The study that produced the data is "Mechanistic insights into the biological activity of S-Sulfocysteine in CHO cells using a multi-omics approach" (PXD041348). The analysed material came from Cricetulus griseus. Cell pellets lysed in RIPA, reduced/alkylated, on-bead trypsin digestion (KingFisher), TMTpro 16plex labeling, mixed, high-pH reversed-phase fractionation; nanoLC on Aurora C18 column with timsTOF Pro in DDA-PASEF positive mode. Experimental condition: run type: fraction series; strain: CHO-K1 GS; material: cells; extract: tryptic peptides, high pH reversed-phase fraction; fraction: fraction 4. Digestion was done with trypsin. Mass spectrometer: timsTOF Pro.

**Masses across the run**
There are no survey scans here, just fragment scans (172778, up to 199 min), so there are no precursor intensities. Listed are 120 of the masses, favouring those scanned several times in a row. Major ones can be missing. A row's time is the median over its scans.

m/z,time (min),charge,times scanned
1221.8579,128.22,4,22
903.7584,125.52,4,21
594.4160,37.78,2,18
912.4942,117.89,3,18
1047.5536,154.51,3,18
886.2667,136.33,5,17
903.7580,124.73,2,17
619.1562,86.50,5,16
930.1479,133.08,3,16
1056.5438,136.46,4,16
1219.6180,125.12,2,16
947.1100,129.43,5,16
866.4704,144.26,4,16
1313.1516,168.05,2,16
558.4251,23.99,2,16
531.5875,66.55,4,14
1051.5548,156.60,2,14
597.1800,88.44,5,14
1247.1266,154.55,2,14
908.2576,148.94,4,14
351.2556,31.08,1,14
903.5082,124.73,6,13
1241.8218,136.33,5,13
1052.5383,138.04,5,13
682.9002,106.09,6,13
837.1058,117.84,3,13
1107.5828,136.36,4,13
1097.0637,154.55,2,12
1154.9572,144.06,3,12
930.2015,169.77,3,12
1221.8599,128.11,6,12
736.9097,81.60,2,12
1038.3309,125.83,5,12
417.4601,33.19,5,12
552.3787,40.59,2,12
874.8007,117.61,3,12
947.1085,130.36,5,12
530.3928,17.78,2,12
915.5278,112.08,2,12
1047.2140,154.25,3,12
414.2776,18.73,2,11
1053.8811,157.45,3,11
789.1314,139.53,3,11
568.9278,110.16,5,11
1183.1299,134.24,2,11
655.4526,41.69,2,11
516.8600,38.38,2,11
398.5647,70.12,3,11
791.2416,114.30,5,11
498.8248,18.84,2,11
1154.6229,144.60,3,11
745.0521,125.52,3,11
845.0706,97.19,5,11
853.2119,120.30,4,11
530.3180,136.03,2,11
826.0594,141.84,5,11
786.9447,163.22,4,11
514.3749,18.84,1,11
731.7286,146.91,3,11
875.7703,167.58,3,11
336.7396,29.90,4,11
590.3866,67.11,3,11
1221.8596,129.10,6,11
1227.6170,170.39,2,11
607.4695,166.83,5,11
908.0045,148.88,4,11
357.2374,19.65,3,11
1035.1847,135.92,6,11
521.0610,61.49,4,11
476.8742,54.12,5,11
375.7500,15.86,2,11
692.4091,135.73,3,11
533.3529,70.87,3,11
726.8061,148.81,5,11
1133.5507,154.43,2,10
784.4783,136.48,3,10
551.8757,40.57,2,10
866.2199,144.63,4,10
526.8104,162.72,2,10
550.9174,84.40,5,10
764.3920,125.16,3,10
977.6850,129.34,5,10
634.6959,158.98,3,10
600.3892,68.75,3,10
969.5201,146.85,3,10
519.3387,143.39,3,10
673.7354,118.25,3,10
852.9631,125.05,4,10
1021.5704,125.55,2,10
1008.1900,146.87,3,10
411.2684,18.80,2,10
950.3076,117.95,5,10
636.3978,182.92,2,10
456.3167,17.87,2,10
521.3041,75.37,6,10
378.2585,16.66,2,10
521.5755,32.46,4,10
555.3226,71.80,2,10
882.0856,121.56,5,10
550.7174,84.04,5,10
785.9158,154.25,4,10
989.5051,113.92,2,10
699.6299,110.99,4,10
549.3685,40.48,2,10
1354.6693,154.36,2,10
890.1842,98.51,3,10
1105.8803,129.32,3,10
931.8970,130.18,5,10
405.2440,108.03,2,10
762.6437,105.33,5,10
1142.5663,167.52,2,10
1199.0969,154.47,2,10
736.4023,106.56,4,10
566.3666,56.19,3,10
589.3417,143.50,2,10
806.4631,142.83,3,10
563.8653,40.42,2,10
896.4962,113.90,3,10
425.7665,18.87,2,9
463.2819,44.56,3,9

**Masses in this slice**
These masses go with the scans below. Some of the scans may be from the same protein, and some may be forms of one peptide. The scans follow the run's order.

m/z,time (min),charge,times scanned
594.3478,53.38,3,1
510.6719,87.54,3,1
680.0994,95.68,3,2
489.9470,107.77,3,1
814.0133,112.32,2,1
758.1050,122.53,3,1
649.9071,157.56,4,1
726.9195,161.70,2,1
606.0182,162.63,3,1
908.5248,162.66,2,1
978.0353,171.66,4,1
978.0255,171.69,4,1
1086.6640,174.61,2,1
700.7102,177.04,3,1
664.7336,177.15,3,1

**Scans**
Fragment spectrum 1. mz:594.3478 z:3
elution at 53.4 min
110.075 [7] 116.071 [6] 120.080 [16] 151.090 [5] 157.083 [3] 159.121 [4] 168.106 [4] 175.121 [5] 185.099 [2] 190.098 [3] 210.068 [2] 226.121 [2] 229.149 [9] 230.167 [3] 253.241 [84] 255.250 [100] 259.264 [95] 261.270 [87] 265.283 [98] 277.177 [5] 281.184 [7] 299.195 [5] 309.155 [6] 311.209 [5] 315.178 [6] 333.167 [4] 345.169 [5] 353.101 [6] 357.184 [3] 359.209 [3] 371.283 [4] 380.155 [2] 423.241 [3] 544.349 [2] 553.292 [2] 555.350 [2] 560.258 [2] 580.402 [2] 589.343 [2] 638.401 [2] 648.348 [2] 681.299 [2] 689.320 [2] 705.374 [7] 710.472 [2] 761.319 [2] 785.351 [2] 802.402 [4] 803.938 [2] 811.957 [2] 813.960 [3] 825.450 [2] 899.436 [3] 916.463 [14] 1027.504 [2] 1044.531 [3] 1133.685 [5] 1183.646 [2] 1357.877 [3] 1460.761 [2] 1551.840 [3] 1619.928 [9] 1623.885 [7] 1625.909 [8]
Sequences that fit:
* (+304.21)-K(+304.21)QPNGPQTFR	90%
Fragment annotation: 120.08 -> imm F | 175.12 -> y1 | 423.24 -> y3 | 648.35 -> y5 | 705.37 -> y6 | 802.40 -> y7-NH3 | 899.44 -> y8-NH3 | 916.46 -> y8 | 1027.50 -> y9-NH3 | 1044.53 -> y9 | 1133.69 -> b5

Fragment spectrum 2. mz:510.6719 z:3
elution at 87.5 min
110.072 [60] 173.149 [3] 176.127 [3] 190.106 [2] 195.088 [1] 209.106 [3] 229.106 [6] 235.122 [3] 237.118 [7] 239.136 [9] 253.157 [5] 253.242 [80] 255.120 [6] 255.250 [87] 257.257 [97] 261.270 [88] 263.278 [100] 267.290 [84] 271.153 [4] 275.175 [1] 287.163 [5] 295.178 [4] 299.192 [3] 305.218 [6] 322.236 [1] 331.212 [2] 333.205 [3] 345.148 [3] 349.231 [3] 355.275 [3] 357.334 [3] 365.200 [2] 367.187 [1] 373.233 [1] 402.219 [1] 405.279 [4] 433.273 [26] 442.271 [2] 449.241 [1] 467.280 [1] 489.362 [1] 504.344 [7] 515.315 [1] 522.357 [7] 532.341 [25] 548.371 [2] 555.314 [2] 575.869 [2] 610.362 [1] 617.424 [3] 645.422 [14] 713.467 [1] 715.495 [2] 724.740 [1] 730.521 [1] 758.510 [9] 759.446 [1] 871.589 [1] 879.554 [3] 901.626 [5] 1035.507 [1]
Sequences that fit:
* (+304.21)-QVILLHAK(+304.21)	99%
Fragment annotation: 110.07 -> imm H | 405.28 -> a1 | 433.27 -> b1 | 504.34 -> a2 | 515.32 -> b2-NH3 | 522.36 -> y2 | 532.34 -> b2 | 617.42 -> a3 | 645.42 -> b3 | 758.51 -> b4 | 871.59 -> b5

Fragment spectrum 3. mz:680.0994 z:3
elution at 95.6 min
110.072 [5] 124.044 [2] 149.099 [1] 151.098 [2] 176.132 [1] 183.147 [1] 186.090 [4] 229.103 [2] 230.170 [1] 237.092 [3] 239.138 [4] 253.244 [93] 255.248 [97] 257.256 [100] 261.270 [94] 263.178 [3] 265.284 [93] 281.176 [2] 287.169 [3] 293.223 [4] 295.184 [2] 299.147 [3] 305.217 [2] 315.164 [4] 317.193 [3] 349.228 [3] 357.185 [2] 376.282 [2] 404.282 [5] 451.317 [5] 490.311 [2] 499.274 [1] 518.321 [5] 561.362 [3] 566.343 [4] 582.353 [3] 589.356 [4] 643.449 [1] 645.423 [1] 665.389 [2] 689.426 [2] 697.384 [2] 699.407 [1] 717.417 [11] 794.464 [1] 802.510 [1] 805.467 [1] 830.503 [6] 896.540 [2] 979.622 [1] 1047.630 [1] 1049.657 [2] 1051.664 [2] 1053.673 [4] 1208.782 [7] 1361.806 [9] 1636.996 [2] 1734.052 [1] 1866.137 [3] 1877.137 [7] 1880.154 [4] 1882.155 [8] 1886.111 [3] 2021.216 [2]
Sequences that fit:
* (+304.21)-VNAQLPLK(+304.21)DK(+304.21)	90%
Fragment annotation: 376.28 -> a1 | 404.28 -> b1 | 451.32 -> y1 | 518.32 -> b2 | 561.36 -> a3 | 566.34 -> y2 | 589.36 -> b3 | 689.43 -> a4 | 699.41 -> b4-H2O | 717.42 -> b4 | 802.51 -> a5 | 830.50 -> b5 | 1208.78 -> y5

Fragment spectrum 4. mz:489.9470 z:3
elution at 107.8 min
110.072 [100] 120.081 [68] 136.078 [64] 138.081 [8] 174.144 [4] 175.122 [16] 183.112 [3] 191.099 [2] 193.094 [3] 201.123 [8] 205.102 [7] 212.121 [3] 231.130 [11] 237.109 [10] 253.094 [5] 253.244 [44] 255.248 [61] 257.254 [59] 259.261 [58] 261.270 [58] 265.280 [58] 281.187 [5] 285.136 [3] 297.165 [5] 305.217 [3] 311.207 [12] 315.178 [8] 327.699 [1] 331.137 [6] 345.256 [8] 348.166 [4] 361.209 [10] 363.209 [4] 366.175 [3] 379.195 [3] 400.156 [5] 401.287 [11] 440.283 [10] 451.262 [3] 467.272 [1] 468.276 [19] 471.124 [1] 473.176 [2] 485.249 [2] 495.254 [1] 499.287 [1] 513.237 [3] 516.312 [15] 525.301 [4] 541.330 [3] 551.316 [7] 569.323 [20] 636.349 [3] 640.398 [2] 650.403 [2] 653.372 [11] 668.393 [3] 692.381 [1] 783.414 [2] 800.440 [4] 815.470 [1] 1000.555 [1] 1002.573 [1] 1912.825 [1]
Sequences that fit:
* (+304.21)-YTVFHDLIR	99%
Fragment annotation: 110.07 -> imm H | 120.08 -> imm F | 136.08 -> imm Y | 175.12 -> y1 | 183.11 -> internal TV-H2O | 201.12 -> internal TV | 253.09 -> internal HD | 285.14 -> internal FH | 366.18 -> internal HDL | 401.29 -> y3 | 440.28 -> a1 | 468.28 -> b1 | 485.25 -> internal TVFH | 499.29 -> y4-NH3 | 516.31 -> y4 | 541.33 -> a2 | 551.32 -> b2-H2O | 569.32 -> b2 | 636.35 -> y5-NH3 | 640.40 -> a3 | 653.37 -> y5 | 668.39 -> b3 | 783.41 -> y6-NH3 | 800.44 -> y6 | 815.47 -> b4 | 1000.56 -> y8

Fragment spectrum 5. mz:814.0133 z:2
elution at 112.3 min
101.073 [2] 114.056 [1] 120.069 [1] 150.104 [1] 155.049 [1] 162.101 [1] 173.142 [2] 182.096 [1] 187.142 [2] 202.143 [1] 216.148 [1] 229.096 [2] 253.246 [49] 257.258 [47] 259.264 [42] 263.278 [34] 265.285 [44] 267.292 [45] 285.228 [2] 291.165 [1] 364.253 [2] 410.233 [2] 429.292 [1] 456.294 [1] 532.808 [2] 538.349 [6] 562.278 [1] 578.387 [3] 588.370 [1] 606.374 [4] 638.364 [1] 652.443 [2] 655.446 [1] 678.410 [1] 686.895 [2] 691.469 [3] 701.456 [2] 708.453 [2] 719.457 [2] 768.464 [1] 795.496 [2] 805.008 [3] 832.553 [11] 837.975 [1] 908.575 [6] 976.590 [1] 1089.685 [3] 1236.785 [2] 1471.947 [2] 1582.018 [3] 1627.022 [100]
Sequences that fit:
* (+304.21)-STIIISGISK(+304.21)	90%
Fragment annotation: 364.25 -> a1 | 538.35 -> y2 | 578.39 -> a3 | 588.37 -> b3-H2O | 606.37 -> b3 | 701.46 -> b4-H2O | 708.45 -> y4 | 719.46 -> b4 | 795.50 -> y5 | 805.01 -> p-H2O(2+) | 832.55 -> b5 | 908.58 -> y6 | 976.59 -> b7 | 1089.69 -> b8 | 1627.02 -> p

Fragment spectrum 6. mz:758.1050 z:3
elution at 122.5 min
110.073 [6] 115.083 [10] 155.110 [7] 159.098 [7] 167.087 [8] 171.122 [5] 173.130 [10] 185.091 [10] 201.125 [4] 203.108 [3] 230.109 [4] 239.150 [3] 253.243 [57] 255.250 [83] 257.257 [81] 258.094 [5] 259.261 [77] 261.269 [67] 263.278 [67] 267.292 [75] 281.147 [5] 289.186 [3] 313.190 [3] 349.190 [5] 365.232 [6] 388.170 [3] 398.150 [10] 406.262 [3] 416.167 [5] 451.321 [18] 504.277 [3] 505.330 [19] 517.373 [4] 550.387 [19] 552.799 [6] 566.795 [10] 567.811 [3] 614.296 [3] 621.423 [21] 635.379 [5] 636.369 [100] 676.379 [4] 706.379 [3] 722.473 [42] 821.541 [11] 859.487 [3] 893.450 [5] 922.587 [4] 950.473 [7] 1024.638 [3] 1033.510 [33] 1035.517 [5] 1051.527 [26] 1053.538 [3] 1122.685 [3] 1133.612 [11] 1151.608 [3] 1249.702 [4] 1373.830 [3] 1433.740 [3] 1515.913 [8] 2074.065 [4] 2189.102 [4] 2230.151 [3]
Sequences that fit:
* (+304.21)-TVMPC(+57.02)GTVVTTVTAVK(+304.21)	99%
Fragment annotation: 406.26 -> b1 | 451.32 -> y1 | 505.33 -> b2 | 550.39 -> y2 | 614.30 -> internal PC(+57.02)GTVV | 621.42 -> y3 | 636.37 -> b3 | 722.47 -> y4 | 821.54 -> y5 | 893.45 -> b5 | 922.59 -> y6 | 950.47 -> b6 | 1033.51 -> b7-H2O | 1051.53 -> b7 | 1433.74 -> b11-H2O

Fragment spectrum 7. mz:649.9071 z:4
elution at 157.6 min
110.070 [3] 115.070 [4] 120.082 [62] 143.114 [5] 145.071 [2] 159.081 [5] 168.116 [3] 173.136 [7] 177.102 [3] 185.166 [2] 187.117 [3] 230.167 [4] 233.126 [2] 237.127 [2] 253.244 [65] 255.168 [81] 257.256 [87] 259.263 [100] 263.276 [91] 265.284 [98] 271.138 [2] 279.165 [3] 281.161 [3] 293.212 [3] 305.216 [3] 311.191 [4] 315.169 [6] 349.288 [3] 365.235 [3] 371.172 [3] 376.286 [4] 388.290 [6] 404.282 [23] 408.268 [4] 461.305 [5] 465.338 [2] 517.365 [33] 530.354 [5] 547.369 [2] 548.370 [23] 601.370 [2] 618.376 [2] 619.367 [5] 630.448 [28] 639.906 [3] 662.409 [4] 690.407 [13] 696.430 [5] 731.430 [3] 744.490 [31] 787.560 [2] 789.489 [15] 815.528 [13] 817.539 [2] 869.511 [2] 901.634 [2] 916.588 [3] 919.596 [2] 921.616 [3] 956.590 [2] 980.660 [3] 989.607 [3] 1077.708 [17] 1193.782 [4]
Sequences that fit:
* (+304.21)-VILNAVSGFLSNPK(+304.21)PK(+304.21)	99%
Fragment annotation: 120.08 -> imm F | 376.29 -> a1 | 404.28 -> b1 | 517.37 -> b2 | 548.37 -> y2 | 618.38 -> y12(3+) | 630.45 -> b3 | 639.91 -> y6(2+) | 731.43 -> internal SNPK(+304.21) | 744.49 -> b4 | 789.49 -> y9-H2O(2+) | 815.53 -> b5 | 980.66 -> y3

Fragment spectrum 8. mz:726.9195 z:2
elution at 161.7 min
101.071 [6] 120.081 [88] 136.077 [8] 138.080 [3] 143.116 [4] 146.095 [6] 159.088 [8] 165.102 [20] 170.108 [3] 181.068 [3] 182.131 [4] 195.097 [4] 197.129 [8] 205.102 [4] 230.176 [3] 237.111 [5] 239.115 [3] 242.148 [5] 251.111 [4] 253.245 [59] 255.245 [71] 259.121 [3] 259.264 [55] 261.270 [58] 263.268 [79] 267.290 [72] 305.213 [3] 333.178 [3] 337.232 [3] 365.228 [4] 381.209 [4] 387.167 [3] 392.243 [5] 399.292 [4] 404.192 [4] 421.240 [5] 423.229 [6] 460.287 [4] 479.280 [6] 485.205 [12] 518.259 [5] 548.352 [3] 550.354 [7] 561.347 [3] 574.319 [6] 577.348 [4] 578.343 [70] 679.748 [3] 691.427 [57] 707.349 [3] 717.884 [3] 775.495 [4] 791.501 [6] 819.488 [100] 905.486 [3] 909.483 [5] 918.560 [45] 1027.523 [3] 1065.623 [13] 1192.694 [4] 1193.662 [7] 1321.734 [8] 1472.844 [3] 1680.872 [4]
Sequences that fit:
* (+304.21)-SSVIQVFQQL	99%
Fragment annotation: 101.07 -> imm Q | 120.08 -> imm F | 242.15 -> y2-H2O | 305.21 -> cleaved tag | 392.24 -> b1 | 404.19 -> internal FQQ | 479.28 -> b2 | 518.26 -> y4-NH3 | 550.35 -> a3 | 578.34 -> b3 | 691.43 -> b4 | 819.49 -> b5 | 918.56 -> b6 | 1065.62 -> b7 | 1193.66 -> b8 | 1321.73 -> b9

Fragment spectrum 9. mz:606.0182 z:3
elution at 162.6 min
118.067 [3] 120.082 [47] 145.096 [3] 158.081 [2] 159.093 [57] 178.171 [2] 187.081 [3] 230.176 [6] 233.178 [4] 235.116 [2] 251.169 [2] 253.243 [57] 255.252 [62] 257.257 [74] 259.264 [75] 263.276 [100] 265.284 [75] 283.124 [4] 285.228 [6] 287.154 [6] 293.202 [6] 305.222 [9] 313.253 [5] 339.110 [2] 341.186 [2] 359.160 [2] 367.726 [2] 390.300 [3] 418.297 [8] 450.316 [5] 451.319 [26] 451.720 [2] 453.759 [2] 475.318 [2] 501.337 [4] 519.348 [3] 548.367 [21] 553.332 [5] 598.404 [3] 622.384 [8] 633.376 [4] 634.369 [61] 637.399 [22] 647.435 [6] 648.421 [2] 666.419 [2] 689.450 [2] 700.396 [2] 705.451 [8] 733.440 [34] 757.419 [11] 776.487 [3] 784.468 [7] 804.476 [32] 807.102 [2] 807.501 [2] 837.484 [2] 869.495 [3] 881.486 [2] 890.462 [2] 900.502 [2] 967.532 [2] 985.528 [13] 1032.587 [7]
Sequences that fit:
* (+304.21)-ITDVALDFWK(+304.21)	99%
Fragment annotation: 120.08 -> imm F | 159.09 -> imm W | 390.30 -> a1 | 418.30 -> b1 | 451.32 -> y1 | 501.34 -> b2-H2O | 519.35 -> b2 | 634.37 -> b3 | 637.40 -> y2 | 733.44 -> b4 | 776.49 -> a5 | 784.47 -> y3 | 804.48 -> b5 | 881.49 -> y4-H2O | 1032.59 -> b7
Likely interfering peptide: (+304.21)-FTFGLDWVPK(+304.21), 3+, precursor 606.69. Ions: 553.33 -> b2 | 647.44 -> y3 | 700.40 -> b3 | 757.42 -> b4 | 985.53 -> b6

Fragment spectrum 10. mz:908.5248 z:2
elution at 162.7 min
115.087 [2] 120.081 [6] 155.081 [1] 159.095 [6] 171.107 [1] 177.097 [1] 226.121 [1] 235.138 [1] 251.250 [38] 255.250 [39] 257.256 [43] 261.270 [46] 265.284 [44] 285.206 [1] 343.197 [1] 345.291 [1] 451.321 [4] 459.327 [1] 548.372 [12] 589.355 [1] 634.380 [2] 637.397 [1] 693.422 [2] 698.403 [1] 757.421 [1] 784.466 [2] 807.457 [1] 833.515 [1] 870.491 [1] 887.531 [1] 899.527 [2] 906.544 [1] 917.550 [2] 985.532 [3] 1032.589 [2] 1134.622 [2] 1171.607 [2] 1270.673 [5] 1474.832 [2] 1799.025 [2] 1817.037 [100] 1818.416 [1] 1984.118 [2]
The same neutral mass as scan 9, in a different charge state and at about the same time. The peaks in common include scan 9's b3, b7, y1, y2 and y3.
Sequences that fit:
* (+304.21)-ITDVALDFWK(+304.21)	70%
* (+304.21)-DTLRQNFWK(+304.21)	20%
Fragment annotation (best match): 120.08 -> imm F | 451.32 -> y1 | 634.38 -> b3 | 637.40 -> y2 | 784.47 -> y3 | 899.53 -> p-H2O(2+) | 917.55 -> b6 | 1032.59 -> b7

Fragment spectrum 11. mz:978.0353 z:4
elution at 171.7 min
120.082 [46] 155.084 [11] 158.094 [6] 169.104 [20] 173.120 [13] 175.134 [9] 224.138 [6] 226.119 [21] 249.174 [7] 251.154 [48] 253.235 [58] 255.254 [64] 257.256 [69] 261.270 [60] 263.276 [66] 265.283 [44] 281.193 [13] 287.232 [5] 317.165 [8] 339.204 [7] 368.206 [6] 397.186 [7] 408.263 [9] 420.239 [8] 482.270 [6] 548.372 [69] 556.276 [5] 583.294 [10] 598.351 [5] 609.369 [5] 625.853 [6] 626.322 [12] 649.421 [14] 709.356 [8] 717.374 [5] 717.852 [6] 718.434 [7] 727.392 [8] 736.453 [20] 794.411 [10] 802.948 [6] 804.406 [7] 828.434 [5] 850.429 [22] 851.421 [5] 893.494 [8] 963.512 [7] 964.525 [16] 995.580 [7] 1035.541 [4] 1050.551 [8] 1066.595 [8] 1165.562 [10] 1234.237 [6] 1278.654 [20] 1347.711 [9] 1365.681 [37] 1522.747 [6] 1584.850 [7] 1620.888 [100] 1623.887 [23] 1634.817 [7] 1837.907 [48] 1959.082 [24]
Sequences that fit:
* (+304.21)-DPFADLSDLSSSLQGLPAGLPPGGFVATSASTPK(+304.21)	90%
Fragment annotation: 120.08 -> imm F | 226.12 -> internal PAG | 339.20 -> internal GLPA | 420.24 -> b1 | 548.37 -> y2 | 649.42 -> y3 | 718.43 -> y4-H2O | 736.45 -> y4 | 850.43 -> b5 | 963.51 -> b6 | 995.58 -> y7 | 1050.55 -> b7 | 1066.60 -> y8 | 1165.56 -> b8 | 1278.65 -> b9 | 1365.68 -> b10 | 1620.89 -> y14 | 1634.82 -> b13-H2O | 1837.91 -> b15 | 1959.08 -> y18

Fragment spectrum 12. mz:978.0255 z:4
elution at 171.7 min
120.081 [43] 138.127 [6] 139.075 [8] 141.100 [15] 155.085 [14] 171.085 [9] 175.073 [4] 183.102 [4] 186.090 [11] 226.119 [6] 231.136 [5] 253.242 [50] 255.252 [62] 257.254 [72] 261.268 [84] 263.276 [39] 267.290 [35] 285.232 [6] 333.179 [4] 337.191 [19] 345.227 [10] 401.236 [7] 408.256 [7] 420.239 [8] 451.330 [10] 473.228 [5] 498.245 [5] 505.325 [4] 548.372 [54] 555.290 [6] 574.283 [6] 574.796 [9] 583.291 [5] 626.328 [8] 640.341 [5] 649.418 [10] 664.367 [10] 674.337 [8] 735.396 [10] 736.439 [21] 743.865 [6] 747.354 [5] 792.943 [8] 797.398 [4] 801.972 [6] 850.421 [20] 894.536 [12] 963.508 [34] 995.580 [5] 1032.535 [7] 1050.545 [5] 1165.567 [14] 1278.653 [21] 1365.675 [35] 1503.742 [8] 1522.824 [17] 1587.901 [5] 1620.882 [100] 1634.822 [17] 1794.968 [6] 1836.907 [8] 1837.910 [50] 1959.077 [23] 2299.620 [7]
The same precursor as scan 11 and at about the same time. The peaks in common include scan 11's b10, b15, y2, y3, y4, y7, y14 and y18.
Sequences that fit:
* (+304.21)-DPFADLSDLSSSLQGLPAGLPPGGFVATSASTPK(+304.21)	99%
Fragment annotation: 120.08 -> imm F | 226.12 -> internal PAG | 420.24 -> b1 | 548.37 -> y2 | 555.29 -> internal PPGGFV | 649.42 -> y3 | 664.37 -> b3 | 735.40 -> b4 | 736.44 -> y4 | 850.42 -> b5 | 963.51 -> b6 | 995.58 -> y7 | 1032.54 -> b7-H2O | 1050.55 -> b7 | 1165.57 -> b8 | 1278.65 -> b9 | 1365.68 -> b10 | 1620.88 -> y14 | 1634.82 -> b13-H2O | 1837.91 -> b15 | 1959.08 -> y18

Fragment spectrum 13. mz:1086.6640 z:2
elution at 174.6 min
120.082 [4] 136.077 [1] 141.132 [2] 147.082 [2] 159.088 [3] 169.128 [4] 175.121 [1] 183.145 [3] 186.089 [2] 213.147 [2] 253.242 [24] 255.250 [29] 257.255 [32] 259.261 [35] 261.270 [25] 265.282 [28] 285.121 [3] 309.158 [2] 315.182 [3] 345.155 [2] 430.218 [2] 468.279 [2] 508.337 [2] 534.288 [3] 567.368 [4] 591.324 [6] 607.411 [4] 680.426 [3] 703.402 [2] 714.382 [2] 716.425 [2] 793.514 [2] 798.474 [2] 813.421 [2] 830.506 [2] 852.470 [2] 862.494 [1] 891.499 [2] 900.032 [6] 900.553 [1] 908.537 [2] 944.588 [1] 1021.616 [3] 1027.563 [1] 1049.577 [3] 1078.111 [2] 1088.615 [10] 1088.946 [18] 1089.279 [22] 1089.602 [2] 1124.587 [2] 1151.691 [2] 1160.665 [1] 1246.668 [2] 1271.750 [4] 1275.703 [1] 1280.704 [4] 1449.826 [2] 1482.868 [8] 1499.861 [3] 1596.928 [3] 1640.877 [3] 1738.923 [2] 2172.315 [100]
Sequences that fit:
* (+304.21)-YVILDIPLLFETK(+304.21)	90%
Fragment annotation: 120.08 -> imm F | 136.08 -> imm Y | 468.28 -> b1 | 680.43 -> b3 | 793.51 -> b4 | 908.54 -> b5 | 1021.62 -> b6 | 1151.69 -> y7 | 2172.32 -> p

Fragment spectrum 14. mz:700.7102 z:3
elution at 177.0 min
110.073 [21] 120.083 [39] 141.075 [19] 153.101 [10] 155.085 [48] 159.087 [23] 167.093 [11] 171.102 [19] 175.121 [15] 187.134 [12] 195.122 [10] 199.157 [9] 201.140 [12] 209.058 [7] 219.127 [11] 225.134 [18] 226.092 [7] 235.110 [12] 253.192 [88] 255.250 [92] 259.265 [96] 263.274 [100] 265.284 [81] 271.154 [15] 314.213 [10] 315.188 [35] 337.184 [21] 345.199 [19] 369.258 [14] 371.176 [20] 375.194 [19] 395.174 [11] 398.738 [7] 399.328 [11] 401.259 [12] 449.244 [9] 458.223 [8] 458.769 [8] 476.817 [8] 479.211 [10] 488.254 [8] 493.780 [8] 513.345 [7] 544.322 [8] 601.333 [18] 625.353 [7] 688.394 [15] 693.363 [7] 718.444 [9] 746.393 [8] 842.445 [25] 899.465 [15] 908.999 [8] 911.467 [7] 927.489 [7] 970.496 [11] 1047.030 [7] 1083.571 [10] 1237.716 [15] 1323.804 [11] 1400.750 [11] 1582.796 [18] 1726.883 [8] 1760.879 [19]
Sequences that fit:
* (+42.01)-SLLQSALDFLAGPGSLGGAAGR	90%
Fragment annotation: 120.08 -> imm F | 175.12 -> y1 | 488.25 -> y6 | 601.33 -> y7 | 842.45 -> y10 | 899.47 -> y11 | 970.50 -> y12 | 1083.57 -> y13 | 1726.88 -> b18

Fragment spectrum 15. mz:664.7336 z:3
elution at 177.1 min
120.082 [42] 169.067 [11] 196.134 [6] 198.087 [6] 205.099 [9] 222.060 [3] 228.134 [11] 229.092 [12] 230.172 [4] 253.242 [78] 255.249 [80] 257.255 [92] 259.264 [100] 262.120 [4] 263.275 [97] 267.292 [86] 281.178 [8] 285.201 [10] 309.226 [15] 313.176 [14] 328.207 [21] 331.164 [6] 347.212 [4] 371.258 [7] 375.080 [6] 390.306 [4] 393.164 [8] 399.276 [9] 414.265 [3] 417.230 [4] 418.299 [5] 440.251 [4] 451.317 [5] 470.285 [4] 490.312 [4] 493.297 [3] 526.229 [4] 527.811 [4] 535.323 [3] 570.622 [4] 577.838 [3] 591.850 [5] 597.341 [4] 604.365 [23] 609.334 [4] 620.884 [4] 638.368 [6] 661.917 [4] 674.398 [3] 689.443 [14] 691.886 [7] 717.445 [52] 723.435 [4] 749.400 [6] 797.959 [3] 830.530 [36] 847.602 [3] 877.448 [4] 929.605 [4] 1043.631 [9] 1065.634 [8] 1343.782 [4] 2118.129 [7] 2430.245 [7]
Sequences that fit: no confident match

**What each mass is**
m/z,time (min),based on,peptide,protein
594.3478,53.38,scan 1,(+304.21)-K(+304.21)QPNGPQTFR,C2cd2
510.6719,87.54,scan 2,(+304.21)-QVILLHAK(+304.21),Dcakd
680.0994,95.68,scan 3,(+304.21)-VNAQLPLK(+304.21)DK(+304.21),Dcakd
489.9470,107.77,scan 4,(+304.21)-YTVFHDLIR,Gak
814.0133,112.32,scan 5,(+304.21)-STIIISGISK(+304.21),C2cd2
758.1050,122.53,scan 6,(+304.21)-TVMPC(+57.02)GTVVTTVTAVK(+304.21),C2cd2
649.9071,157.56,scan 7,(+304.21)-VILNAVSGFLSNPK(+304.21)PK(+304.21),Tor1a
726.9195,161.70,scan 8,(+304.21)-SSVIQVFQQL,Dcakd
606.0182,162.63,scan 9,(+304.21)-ITDVALDFWK(+304.21),Tor1a
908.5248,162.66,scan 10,(+304.21)-ITDVALDFWK(+304.21) (uncertain),"Tor1a, if the peptide is right"
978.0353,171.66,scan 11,(+304.21)-DPFADLSDLSSSLQGLPAGLPPGGFVATSASTPK(+304.21),Gak
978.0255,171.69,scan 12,(+304.21)-DPFADLSDLSSSLQGLPAGLPPGGFVATSASTPK(+304.21),Gak
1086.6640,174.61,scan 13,(+304.21)-YVILDIPLLFETK(+304.21),Dcakd
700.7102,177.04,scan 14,(+42.01)-SLLQSALDFLAGPGSLGGAAGR,Gak
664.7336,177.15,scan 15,unassigned,-

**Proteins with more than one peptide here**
- Scans 1, 5 and 6: 3 peptides of C2 calcium-dependent domain containing 2 (C2cd2, A0A8C2MQG4). These scans cover residues 350-359, 405-420 and 507-516 of its 697 residues.
- Scans 2, 3, 8 and 13: 4 peptides of Dephospho-CoA kinase domain-containing protein (Dcakd, G3HLM0). These scans cover residues 15-24, 109-121, 159-168 and 188-195 of its 231 residues.
- Scans 4, 11, 12 and 14: 3 peptides of Cyclin-G-associated kinase (Gak, A0A8C2MB66). These scans cover residues 2-23, 285-293 and 1082-1115 of its 1307 residues.
- Scans 7 and 9: 2 peptides of Torsin (Tor1a, G3IGZ7). These scans cover residues 79-94 and 215-224 of its 333 residues. Scan 10 may belong here too.